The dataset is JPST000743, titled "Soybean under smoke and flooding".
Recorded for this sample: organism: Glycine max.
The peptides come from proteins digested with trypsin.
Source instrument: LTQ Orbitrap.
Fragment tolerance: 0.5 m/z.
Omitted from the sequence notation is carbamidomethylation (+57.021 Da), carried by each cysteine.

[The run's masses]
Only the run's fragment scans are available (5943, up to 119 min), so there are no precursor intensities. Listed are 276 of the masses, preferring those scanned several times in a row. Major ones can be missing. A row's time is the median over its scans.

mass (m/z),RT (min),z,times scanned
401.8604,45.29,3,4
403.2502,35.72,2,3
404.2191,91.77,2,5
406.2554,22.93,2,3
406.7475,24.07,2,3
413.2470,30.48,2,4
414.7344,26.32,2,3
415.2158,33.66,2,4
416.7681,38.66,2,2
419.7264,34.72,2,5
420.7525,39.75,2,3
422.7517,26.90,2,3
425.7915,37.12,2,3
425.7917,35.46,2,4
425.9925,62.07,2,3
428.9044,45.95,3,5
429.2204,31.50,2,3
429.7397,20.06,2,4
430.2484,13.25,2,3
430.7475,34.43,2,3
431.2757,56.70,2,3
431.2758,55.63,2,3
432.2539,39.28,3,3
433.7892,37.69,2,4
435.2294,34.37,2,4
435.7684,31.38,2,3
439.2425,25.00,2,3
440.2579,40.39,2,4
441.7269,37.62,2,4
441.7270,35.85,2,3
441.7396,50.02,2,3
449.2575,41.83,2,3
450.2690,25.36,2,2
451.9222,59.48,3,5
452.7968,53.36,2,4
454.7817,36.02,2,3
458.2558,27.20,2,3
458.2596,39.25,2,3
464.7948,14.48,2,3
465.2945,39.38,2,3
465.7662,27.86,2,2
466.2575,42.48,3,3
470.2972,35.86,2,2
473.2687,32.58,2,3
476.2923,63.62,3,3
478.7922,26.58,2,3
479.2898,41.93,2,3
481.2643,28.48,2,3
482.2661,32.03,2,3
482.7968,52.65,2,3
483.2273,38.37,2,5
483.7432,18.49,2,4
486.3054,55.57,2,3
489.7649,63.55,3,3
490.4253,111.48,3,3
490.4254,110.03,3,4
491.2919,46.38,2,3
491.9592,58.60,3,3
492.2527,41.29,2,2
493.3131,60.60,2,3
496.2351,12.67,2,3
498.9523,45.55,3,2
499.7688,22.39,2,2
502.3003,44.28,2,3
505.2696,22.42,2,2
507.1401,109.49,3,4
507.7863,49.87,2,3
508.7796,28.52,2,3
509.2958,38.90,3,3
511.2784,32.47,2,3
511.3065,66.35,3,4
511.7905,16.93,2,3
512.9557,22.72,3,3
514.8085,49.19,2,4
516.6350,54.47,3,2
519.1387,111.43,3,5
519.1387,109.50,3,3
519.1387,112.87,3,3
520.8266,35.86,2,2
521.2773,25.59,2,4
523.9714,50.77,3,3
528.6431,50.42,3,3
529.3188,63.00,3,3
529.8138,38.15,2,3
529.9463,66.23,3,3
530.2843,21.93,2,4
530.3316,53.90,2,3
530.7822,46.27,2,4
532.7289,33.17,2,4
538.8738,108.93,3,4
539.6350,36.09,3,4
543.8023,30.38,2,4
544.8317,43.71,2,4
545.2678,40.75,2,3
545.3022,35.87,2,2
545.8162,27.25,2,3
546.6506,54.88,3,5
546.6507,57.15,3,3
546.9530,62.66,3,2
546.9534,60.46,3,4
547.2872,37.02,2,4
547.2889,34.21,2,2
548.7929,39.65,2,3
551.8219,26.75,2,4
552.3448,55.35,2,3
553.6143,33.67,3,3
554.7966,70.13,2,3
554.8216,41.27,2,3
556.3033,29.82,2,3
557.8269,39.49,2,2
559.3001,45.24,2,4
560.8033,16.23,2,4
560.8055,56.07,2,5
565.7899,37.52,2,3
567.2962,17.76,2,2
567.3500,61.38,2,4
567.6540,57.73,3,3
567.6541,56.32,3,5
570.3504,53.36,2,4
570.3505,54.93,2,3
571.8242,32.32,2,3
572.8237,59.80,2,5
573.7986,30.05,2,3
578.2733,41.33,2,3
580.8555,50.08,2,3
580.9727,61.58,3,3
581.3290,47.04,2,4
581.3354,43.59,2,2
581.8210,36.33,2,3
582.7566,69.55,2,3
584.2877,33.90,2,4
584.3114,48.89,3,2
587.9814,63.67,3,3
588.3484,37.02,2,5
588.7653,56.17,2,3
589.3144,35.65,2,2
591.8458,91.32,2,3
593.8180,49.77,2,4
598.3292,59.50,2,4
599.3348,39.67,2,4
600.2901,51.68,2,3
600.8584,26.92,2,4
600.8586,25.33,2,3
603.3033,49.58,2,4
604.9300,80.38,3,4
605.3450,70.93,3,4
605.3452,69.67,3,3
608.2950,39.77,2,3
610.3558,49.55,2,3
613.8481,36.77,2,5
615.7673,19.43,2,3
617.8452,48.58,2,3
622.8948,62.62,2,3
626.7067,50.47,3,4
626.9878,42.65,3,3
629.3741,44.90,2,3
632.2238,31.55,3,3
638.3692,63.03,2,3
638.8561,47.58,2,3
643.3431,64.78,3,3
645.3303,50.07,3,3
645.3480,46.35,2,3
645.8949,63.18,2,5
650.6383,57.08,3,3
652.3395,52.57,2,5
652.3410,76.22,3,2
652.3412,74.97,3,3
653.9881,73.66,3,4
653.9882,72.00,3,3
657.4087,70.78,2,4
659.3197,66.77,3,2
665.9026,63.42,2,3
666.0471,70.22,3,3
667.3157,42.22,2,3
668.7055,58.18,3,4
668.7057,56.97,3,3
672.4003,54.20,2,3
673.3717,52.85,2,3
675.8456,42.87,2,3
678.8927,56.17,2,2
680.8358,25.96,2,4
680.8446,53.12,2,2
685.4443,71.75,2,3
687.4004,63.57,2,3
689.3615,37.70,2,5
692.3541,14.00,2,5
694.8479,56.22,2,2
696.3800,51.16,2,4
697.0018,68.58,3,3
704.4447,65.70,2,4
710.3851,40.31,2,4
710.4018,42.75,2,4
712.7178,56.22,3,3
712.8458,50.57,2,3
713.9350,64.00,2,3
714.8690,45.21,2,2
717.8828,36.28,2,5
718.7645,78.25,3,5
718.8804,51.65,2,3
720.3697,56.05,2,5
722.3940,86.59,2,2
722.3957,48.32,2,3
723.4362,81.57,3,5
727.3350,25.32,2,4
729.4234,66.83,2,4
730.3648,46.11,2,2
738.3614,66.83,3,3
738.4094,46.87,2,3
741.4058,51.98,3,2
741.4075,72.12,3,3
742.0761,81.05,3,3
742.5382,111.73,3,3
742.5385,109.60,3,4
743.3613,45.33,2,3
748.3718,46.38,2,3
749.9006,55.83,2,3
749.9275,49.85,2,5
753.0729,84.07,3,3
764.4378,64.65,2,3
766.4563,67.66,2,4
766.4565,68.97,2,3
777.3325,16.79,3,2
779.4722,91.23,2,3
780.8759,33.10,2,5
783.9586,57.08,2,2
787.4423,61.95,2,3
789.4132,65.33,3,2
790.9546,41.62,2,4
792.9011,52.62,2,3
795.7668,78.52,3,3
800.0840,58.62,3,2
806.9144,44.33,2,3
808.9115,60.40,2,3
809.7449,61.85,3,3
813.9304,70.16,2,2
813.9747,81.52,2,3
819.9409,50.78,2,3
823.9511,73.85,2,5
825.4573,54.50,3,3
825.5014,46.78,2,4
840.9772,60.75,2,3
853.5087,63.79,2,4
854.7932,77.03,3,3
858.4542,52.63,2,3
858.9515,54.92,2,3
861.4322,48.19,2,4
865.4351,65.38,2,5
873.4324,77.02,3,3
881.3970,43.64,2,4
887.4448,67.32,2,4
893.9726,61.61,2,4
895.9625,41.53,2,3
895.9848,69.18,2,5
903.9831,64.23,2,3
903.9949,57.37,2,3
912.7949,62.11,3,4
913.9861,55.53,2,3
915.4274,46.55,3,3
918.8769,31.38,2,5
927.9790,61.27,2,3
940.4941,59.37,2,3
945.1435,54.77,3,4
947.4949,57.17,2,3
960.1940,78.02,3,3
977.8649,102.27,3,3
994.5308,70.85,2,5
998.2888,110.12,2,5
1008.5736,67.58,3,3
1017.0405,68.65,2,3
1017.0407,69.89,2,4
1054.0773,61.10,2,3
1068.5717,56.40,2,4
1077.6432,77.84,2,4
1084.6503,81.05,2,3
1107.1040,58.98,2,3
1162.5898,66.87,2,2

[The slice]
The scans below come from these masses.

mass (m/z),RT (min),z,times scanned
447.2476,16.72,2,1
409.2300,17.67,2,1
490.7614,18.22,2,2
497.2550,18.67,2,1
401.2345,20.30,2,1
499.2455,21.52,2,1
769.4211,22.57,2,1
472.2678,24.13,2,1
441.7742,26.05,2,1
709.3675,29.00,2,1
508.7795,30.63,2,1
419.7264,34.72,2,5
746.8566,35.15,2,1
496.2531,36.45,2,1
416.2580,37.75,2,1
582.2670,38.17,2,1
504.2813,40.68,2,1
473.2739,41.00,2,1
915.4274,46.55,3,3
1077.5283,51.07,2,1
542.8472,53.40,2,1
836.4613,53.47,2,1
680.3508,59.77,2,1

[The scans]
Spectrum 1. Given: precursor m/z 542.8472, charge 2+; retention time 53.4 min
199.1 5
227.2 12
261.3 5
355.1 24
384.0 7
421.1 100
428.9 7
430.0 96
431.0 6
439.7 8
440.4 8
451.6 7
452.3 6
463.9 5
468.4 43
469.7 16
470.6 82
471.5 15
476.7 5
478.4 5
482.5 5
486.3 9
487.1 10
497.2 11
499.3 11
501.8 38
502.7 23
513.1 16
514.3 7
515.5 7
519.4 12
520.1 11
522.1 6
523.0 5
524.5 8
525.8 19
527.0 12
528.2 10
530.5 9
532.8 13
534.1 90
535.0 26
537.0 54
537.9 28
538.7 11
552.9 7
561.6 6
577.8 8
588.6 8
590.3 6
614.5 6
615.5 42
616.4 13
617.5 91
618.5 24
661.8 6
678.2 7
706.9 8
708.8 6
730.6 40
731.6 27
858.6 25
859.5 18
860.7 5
Best hit: LLQLFPVVR
Match confidence: 99%
Fragment matches:
- 430.0: y7^2
- 617.5: y5
- 534.1: parent-H2O^2
- 470.6: y4
- 468.4: b4
- 615.5: b5
- 730.6: y6
- 858.6: y7
- 618.5: y5 M+1
- 471.5: y4 M+1
- 616.4: b5 M+1
- 227.2: b2
- 486.3: y8^2
- 440.4: a4
- 452.3: y4-H2O

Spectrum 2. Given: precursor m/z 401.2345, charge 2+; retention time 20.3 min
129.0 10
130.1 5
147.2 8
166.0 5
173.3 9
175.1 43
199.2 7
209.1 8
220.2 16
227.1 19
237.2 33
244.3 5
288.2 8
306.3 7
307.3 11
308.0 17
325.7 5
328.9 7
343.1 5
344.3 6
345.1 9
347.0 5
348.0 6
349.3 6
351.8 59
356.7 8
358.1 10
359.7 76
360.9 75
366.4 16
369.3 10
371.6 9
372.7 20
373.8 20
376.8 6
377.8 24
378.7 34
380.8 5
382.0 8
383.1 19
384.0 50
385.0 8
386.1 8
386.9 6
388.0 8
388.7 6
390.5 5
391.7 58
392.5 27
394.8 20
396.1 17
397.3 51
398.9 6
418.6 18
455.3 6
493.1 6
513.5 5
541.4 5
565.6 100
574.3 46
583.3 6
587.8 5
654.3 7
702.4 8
Best hit: VHFALSK
Match confidence: 85%
Fragment matches:
- 565.6: y5
- 351.8: y6^2
- 237.2: b2
- 392.5: parent-H2O^2
- 418.6: y4
- 366.4: b3-H2O
- 209.1: a2
- 702.4: y6
- 147.2: y1
- 455.3: b4

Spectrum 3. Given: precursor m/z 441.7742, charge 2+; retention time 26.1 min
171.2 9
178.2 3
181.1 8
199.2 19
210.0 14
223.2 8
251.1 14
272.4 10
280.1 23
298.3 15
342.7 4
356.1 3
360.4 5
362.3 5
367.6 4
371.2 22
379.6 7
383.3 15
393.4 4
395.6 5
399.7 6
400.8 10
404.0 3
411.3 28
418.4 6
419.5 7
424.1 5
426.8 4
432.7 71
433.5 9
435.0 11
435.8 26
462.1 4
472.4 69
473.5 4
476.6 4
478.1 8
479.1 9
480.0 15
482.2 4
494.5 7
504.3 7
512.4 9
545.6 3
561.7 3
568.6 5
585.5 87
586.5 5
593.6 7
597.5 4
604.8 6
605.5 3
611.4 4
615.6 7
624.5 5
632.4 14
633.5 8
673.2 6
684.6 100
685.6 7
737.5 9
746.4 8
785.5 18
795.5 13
Best hit: PTVITVPR
Match confidence: 99%
Fragment matches:
- 684.6: y6
- 585.5: y5
- 432.7: parent-H2O^2
- 472.4: y4
- 411.3: b4
- 371.2: y3
- 199.2: b2
- 785.5: y7
- 298.3: b3
- 272.4: y2
- 171.2: a2
- 512.4: b5
- 181.1: b2-H2O
- 685.6: y6 M+1
- 593.6: b6-H2O
- 494.5: b5-H2O
- 586.5: y5 M+1
- 473.5: y4 M+1
- 611.4: b6

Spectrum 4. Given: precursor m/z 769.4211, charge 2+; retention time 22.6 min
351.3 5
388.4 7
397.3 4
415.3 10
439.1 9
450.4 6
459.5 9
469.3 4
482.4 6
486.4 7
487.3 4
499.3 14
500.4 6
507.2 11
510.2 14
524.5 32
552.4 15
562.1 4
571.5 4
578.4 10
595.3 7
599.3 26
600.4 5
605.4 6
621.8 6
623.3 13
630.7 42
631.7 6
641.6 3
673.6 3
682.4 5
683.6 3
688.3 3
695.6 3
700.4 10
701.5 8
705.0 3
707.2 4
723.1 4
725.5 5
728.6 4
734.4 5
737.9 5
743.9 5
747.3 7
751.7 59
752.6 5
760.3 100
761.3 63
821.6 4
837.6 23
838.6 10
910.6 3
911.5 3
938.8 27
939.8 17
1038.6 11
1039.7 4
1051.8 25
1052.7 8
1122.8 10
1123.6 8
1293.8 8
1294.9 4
Best hit: unidentified

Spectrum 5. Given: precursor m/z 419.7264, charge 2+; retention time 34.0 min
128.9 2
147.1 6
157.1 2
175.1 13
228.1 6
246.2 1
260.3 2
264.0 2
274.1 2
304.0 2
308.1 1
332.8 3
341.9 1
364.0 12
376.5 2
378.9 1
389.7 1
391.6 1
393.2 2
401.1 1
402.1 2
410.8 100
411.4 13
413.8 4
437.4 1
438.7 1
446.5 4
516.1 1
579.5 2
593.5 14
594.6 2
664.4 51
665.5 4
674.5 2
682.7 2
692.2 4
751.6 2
Best hit: SSAFWLK
Match confidence: 90%
Fragment matches:
- 410.8: parent-H2O^2
- 664.4: y5
- 593.5: y4
- 175.1: b2
- 228.1: b3-H2O
- 665.5: y5 M+1
- 446.5: y3
- 692.2: b6
- 332.8: y5^2
- 674.5: b6-H2O
- 594.6: y4 M+1
- 393.2: b4

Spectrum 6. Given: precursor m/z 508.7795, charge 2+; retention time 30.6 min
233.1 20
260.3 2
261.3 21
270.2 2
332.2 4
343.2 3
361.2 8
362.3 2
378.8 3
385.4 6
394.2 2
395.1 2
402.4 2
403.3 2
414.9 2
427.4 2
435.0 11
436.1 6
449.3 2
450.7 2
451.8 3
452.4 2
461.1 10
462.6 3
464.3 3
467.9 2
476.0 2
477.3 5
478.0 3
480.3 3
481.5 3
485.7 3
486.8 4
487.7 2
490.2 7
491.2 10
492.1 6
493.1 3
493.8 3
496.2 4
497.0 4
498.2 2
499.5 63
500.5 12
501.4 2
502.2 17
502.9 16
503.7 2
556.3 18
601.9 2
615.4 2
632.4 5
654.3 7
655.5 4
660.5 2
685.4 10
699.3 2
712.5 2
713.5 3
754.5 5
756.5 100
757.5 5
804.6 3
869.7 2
Best hit: FIAEGNPLR
Match confidence: 99%
Fragment matches:
- 756.5: y7
- 499.5: y4
- 261.3: b2
- 233.1: a2
- 556.3: y5
- 500.5: y4 M+1
- 461.1: b4
- 685.4: y6
- 385.4: y3
- 757.5: y7 M+1
- 632.4: b6
- 332.2: b3
- 615.4: b6-NH3

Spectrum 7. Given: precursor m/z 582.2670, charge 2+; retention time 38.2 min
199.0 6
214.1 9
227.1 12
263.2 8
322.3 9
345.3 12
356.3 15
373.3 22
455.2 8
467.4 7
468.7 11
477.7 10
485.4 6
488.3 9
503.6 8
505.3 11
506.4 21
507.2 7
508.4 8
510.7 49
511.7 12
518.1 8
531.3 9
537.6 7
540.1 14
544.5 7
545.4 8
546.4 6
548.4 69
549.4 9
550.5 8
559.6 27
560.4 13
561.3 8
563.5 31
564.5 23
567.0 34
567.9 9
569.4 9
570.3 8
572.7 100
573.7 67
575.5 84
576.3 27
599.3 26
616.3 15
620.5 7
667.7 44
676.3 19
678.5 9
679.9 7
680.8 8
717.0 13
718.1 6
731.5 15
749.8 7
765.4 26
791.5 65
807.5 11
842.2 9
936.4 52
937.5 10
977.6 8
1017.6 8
Best hit: WWDQPEFR
Match confidence: 99%
Fragment matches:
- 548.4: y4
- 791.5: y6
- 599.3: b4-NH3
- 373.3: b2
- 676.3: y5
- 616.3: b4
- 345.3: a2
- 322.3: y2
- 549.4: y4 M+1
- 488.3: b3
- 977.6: y7

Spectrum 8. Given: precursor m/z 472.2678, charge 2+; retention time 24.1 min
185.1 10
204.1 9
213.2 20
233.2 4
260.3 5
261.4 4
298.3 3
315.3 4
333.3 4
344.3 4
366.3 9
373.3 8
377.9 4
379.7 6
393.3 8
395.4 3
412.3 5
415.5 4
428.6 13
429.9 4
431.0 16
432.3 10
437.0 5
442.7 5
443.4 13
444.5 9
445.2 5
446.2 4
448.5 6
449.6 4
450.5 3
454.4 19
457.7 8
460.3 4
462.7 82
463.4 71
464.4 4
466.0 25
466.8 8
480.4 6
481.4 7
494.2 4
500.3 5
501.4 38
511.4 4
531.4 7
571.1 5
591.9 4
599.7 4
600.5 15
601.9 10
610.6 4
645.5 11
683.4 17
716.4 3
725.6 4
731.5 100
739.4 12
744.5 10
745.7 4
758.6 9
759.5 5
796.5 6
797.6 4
Best hit: LVMVGAPEK
Match confidence: 98%
Fragment matches:
- 731.5: y7
- 463.4: parent-H2O^2
- 501.4: y5
- 213.2: b2
- 600.5: y6
- 443.4: b4
- 185.1: a2
- 366.3: y7^2
- 373.3: y3
- 500.3: b5
- 344.3: b3

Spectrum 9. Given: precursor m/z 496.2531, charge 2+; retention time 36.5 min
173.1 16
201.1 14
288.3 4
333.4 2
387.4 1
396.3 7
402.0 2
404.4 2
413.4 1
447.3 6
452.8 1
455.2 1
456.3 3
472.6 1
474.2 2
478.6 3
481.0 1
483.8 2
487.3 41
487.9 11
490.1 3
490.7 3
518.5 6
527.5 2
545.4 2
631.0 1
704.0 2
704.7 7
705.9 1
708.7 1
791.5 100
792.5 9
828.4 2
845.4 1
Best hit: LSSAWNWK
Match confidence: 90%
Runners-up: LSSWANWK (10%)
These differ by one swap of neighbours.
Fragment matches (first sequence):
- 791.5: y6
- 487.3: parent-H2O^2
- 173.1: a2
- 201.1: b2
- 792.5: y6 M+1
- 704.7: y5
- 396.3: y6^2
- 447.3: y3
- 288.3: b3
- 527.5: b5-H2O

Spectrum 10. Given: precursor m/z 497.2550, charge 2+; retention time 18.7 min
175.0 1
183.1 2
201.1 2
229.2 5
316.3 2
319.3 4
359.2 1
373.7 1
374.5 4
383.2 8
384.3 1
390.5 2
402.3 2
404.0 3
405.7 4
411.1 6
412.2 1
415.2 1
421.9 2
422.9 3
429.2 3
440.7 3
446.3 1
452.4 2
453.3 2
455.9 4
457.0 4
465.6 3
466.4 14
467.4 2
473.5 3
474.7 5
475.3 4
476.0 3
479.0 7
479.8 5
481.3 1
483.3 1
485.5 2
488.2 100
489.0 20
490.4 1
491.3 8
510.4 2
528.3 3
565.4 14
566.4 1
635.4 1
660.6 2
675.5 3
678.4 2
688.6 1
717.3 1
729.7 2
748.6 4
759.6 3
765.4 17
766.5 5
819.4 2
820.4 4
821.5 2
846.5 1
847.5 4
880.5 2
Best hit: LDSLVM[Oxidation]GSR
Match confidence: 98%
Fragment matches:
- 488.2: parent-H2O^2
- 765.4: y7
- 466.4: y4
- 565.4: y5
- 229.2: b2
- 766.5: y7 M+1
- 319.3: y3
- 528.3: b5
- 440.7: y8^2
- 675.5: b6
- 429.2: b4
- 316.3: b3
- 678.4: y6
- 467.4: y4 M+1
- 566.4: y5 M+1

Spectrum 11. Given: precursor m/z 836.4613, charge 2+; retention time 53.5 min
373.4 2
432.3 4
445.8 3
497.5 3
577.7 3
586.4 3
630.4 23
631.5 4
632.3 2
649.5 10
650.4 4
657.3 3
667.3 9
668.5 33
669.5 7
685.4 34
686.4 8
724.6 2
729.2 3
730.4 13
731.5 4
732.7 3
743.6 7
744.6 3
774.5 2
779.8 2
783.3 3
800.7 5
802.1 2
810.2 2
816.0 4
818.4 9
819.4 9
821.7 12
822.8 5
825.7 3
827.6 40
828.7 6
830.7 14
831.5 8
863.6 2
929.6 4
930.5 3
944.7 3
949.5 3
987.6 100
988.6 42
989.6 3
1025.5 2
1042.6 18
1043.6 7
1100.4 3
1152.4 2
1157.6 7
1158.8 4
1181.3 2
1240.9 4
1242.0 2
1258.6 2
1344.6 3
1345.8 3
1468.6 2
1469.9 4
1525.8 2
Best hit: LVNSTGIPFLPTPMGK
Match confidence: 99%
Fragment matches:
- 987.6: y9
- 988.6: y9 M+1
- 827.6: parent-H2O^2
- 685.4: b7
- 668.5: b7-NH3
- 630.4: y6
- 1042.6: b10
- 730.4: y14^2
- 667.3: b7-H2O
- 686.4: b7 M+1
- 1157.6: y11
- 1043.6: b10 M+1
- 743.6: y7
- 669.5: b7-NH3 M+1
- 432.3: y4
- 1158.8: y11 M+1
- 631.5: y6 M+1
- 929.6: b9
- 497.5: b5-H2O
- 445.8: y8^2
- 744.6: y7 M+1
- 1525.8: b15

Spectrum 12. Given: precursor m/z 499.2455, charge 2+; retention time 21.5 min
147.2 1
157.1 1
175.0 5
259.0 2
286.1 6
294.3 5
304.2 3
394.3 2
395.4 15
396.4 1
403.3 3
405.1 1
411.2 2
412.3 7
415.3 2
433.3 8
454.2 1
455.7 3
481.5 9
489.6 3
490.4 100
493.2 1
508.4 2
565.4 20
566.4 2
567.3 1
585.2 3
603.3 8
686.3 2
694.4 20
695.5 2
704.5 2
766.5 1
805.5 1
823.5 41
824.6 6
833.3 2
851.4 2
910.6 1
Best hit: SSEEGLTFK
Match confidence: 99%
Fragment matches:
- 490.4: parent-H2O^2
- 823.5: y7
- 694.4: y6
- 565.4: y5
- 395.4: y3
- 433.3: b4
- 603.3: b6
- 412.3: y7^2
- 824.6: y7 M+1
- 286.1: b3-H2O
- 175.0: b2
- 294.3: y2
- 455.7: y8^2
- 403.3: y7-H2O^2
- 304.2: b3
- 704.5: b7
- 508.4: y4
- 695.5: y6 M+1
- 566.4: y5 M+1
- 851.4: b8
- 686.3: b7-H2O
- 396.4: y3 M+1

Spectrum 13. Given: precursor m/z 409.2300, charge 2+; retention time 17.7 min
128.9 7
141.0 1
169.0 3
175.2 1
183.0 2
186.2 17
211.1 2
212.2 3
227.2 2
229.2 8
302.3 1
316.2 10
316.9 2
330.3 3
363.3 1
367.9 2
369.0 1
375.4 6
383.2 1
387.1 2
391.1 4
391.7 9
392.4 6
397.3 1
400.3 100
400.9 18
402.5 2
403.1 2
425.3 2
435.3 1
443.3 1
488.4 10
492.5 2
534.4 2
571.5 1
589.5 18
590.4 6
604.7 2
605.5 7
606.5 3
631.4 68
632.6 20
Best hit: NNTLSLR
Match confidence: 70%
Runners-up: NNTISLR (20%)
Leucine and isoleucine cannot be told apart here.
Fragment matches (first sequence):
- 400.3: parent-H2O^2
- 589.5: y5
- 488.4: y4
- 229.2: b2
- 375.4: y3
- 590.4: y5 M+1
- 330.3: b3
- 212.2: b2-NH3
- 425.3: b4-H2O
- 211.1: b2-H2O
- 175.2: y1
- 443.3: b4

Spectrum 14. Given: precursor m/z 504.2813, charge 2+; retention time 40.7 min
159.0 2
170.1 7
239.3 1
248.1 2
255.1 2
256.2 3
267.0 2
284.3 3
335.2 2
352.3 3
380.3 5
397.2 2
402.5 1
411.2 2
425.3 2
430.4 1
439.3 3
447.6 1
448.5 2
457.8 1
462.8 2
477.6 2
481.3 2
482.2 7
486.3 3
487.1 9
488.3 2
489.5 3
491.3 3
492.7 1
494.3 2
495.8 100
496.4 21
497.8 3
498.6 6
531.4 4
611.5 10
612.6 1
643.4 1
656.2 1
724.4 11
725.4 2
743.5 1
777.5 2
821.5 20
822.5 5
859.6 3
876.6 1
Best hit: WPLYLSTK
Match confidence: 95%
Fragment matches:
- 495.8: parent-H2O^2
- 821.5: y7
- 724.4: y6
- 611.5: y5
- 822.5: y7 M+1
- 380.3: b3-NH3
- 256.2: a2
- 284.3: b2
- 448.5: y4
- 725.4: y6 M+1
- 397.2: b3
- 612.6: y5 M+1

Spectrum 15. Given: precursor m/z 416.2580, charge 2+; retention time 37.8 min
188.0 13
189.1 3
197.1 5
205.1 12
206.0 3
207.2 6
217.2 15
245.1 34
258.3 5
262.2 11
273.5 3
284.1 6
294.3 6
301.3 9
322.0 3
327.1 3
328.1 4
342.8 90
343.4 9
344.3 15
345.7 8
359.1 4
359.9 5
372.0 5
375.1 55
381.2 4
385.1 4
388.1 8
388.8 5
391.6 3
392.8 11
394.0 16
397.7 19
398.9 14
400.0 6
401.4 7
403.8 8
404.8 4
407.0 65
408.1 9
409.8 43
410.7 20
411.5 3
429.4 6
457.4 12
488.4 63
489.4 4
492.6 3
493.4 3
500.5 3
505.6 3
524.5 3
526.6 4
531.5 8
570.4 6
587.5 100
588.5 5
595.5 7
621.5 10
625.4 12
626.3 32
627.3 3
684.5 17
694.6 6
Best hit: FPVLLSR
Match confidence: 99%
Fragment matches:
- 587.5: y5
- 342.8: y6^2
- 407.0: parent-H2O^2
- 488.4: y4
- 375.1: y3
- 245.1: b2
- 684.5: y6
- 344.3: b3
- 217.2: a2
- 457.4: b4
- 262.2: y2
- 429.4: a4
- 588.5: y5 M+1
- 489.4: y4 M+1

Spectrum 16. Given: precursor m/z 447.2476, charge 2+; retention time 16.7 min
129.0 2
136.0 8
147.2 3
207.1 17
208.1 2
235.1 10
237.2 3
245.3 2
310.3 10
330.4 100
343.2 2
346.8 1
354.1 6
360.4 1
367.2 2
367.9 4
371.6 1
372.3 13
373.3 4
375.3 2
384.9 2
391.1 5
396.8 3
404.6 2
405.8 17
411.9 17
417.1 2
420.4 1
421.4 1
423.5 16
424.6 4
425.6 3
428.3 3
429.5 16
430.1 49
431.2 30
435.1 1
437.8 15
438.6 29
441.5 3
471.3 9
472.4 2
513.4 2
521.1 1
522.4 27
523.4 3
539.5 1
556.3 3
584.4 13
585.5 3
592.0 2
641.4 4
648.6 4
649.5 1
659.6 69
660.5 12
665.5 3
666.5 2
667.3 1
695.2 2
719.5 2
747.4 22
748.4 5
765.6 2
Best hit: AYHVLYK
Match confidence: 99%
Fragment matches:
- 330.4: y5^2
- 659.6: y5
- 438.6: parent-H2O^2
- 522.4: y4
- 747.4: b6
- 207.1: a2
- 411.9: y6^2
- 423.5: y3
- 372.3: b3
- 584.4: b5
- 660.5: y5 M+1
- 310.3: y2
- 235.1: b2
- 471.3: b4
- 136.0: imm. Y
- 354.1: b3-H2O
- 748.4: b6 M+1
- 424.6: y3 M+1
- 373.3: b3 M+1
- 523.4: y4 M+1
- 147.2: y1
- 585.5: b5 M+1
- 719.5: a6
- 472.4: b4 M+1

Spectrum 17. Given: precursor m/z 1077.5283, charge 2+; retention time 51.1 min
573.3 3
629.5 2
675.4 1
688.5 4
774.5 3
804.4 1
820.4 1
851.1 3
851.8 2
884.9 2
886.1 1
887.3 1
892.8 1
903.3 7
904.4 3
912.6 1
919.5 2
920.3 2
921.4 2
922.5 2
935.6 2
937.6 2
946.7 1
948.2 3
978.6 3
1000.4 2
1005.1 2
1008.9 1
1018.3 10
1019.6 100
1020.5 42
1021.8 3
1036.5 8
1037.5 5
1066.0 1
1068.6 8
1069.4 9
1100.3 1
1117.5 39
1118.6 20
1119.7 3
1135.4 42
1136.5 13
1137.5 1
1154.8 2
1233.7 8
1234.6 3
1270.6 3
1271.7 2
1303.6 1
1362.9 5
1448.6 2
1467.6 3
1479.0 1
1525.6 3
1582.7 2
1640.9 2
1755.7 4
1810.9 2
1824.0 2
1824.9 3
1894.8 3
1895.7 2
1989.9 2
Best hit: VVSIDDYEDVPAYDELALK
Match confidence: 99%
Fragment matches:
- 1019.6: y9
- 1020.5: y9 M+1
- 1135.4: b10
- 1117.5: b10-H2O
- 1136.5: b10 M+1
- 1018.3: b9-H2O
- 1069.4: parent-NH3^2
- 1233.7: y11
- 1036.5: b9
- 1068.6: parent-H2O^2
- 903.3: b8-H2O
- 1362.9: y12
- 1037.5: b9 M+1
- 1755.7: y15
- 688.5: y6
- 978.6: y17^2
- 774.5: b7-H2O
- 573.3: y5
- 1234.6: y11 M+1
- 1525.6: y13
- 1894.8: b17
- 922.5: y8
- 1448.6: b13-H2O
- 1895.7: b17 M+1

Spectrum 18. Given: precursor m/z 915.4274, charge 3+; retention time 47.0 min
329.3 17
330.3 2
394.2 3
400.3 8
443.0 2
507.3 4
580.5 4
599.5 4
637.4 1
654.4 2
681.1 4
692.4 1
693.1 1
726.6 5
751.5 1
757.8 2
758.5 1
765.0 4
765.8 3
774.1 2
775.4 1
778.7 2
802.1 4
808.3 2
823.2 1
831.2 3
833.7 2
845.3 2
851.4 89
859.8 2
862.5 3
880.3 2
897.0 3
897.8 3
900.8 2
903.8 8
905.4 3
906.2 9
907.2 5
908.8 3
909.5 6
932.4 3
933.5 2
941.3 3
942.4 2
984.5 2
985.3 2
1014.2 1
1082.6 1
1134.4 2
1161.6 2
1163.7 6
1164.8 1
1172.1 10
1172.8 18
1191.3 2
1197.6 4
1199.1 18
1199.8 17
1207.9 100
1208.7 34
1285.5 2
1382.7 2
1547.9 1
Best hit: not identified

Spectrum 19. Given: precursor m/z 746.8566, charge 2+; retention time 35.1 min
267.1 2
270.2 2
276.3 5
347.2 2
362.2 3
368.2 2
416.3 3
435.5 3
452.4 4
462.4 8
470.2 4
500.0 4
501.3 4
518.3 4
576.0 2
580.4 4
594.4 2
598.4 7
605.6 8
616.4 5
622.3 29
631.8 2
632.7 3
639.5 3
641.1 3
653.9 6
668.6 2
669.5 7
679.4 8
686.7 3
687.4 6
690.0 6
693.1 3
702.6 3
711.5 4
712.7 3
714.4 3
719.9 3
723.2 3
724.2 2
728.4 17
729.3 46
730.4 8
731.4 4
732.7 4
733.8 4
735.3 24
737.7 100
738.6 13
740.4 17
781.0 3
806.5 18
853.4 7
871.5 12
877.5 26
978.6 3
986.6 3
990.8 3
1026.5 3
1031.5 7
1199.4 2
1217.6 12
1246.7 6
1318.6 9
Best hit: DATQSIAALCDATR
Match confidence: 99%
Fragment matches:
- 737.7: parent-H2O^2
- 622.3: y5
- 877.5: y8
- 735.3: y6
- 806.5: y7
- 740.4: b8-H2O
- 1217.6: b12
- 871.5: b9
- 1318.6: b13
- 462.4: y4
- 669.5: b7-H2O
- 1031.5: b10
- 598.4: b6-H2O
- 687.4: b7
- 653.9: y12^2
- 276.3: y2
- 616.4: b6
- 416.3: b4
- 270.2: b3-H2O
- 347.2: y3

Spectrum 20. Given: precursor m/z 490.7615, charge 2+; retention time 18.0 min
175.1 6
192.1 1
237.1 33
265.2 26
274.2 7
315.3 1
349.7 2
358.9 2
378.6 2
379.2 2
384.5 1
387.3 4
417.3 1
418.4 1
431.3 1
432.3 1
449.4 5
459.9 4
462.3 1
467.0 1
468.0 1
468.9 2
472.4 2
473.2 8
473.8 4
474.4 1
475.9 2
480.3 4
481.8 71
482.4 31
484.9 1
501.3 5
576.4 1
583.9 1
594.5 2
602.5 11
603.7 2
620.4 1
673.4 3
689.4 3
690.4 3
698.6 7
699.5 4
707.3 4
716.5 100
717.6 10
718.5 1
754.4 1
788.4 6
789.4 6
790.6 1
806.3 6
Best hit: TYNTNLVR
Match confidence: 99%
Fragment matches:
- 716.5: y6
- 481.8: parent-H2O^2
- 237.1: a2
- 265.2: b2
- 602.5: y5
- 717.6: y6 M+1
- 274.2: y2
- 698.6: y6-H2O
- 175.1: y1
- 789.4: b7-NH3
- 788.4: b7-H2O
- 501.3: y4
- 707.3: b6
- 387.3: y3
- 699.5: y6-H2O M+1
- 480.3: b4
- 689.4: b6-H2O
- 790.6: b7-NH3 M+1

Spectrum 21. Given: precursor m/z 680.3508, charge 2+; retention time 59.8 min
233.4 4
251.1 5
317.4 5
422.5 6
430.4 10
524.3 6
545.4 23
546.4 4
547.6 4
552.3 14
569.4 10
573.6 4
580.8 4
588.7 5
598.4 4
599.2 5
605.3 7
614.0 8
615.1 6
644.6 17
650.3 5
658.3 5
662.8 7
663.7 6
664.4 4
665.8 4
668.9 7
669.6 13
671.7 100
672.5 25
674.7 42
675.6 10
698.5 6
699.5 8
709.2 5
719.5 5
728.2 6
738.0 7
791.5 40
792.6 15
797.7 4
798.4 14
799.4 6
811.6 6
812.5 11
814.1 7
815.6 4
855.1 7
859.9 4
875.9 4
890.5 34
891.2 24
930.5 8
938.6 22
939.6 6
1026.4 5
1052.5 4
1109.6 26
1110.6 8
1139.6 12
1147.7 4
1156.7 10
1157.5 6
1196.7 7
Best hit: YSGNFFVDLLGK
Match confidence: 99%
Fragment matches:
- 671.7: parent-H2O^2
- 791.5: y7
- 1109.6: y10
- 545.4: y5
- 938.6: y8
- 644.6: y6
- 792.6: y7 M+1
- 552.3: b5-NH3
- 798.4: b7-NH3
- 1139.6: b10-NH3
- 430.4: y4
- 1156.7: b10
- 569.4: b5
- 1110.6: y10 M+1
- 930.5: b8
- 1196.7: y11
- 939.6: y8 M+1
- 1157.5: b10 M+1
- 799.4: b7-NH3 M+1
- 251.1: b2
- 317.4: y3
- 546.4: y5 M+1
- 815.6: b7

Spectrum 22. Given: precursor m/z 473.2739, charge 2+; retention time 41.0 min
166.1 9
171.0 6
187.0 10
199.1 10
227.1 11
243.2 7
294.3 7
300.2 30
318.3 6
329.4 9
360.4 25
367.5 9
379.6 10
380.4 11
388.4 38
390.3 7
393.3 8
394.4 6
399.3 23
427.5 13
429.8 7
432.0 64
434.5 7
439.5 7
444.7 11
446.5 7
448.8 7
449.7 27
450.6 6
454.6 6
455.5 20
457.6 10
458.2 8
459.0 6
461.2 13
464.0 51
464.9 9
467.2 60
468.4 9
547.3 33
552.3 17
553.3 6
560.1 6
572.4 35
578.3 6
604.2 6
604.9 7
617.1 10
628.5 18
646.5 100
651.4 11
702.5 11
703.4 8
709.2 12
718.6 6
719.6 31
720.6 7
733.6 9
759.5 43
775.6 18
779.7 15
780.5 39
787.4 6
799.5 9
Best hit: DAIVTWIK
Match confidence: 98%
Fragment matches:
- 646.5: y5
- 464.0: parent-H2O^2
- 759.5: y6
- 547.3: y4
- 300.2: b3
- 399.3: b4
- 628.5: y5-H2O
- 380.4: y6^2
- 187.0: b2
- 799.5: b7
- 243.2: y2-NH3
- 446.5: y3

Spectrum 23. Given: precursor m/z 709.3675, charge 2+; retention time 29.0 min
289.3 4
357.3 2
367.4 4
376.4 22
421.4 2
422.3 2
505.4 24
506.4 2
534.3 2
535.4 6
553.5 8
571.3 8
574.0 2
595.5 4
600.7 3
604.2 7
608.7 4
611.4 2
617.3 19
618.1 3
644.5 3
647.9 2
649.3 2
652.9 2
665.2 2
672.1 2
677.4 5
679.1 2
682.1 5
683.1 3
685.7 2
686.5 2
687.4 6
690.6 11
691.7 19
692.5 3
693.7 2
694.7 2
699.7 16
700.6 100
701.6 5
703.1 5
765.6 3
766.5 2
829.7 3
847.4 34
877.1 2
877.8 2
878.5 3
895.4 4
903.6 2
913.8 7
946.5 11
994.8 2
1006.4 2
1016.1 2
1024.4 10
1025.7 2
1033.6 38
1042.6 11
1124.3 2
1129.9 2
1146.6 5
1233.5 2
Best hit: LASISVENVESNR
Match confidence: 99%
Fragment matches:
- 700.6: parent-H2O^2
- 1033.6: y9
- 847.4: y7
- 505.4: y4
- 376.4: y3
- 617.3: y11^2
- 946.5: y8
- 1042.6: b10
- 1024.4: b10-H2O
- 553.5: b6-H2O
- 571.3: b6
- 604.2: y5
- 1146.6: y10
- 895.4: b9-H2O
- 367.4: b4-H2O
- 289.3: y2
- 1233.5: y11
- 1025.7: b10-NH3
- 506.4: y4 M+1
- 357.3: a4
- 574.0: y10^2

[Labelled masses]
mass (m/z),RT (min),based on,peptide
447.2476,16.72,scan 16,AYHVLYK
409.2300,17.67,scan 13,NNTLSLR (I or L uncertain)
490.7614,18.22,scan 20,TYNTNLVR
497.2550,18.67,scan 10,LDSLVM[Oxidation]GSR
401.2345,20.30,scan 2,VHFALSK
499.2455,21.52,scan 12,SSEEGLTFK
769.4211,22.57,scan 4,unlabelled
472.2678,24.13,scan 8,LVMVGAPEK
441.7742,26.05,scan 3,PTVITVPR
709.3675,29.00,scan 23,LASISVENVESNR
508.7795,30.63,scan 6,FIAEGNPLR
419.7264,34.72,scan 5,SSAFWLK
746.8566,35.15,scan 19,DATQSIAALCDATR
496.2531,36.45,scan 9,LSSAWNWK
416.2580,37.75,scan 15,FPVLLSR
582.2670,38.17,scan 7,WWDQPEFR
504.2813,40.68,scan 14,WPLYLSTK
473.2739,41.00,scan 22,DAIVTWIK
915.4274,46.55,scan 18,unlabelled
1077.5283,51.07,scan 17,VVSIDDYEDVPAYDELALK
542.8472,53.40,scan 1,LLQLFPVVR
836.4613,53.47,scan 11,LVNSTGIPFLPTPMGK
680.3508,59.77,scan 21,YSGNFFVDLLGK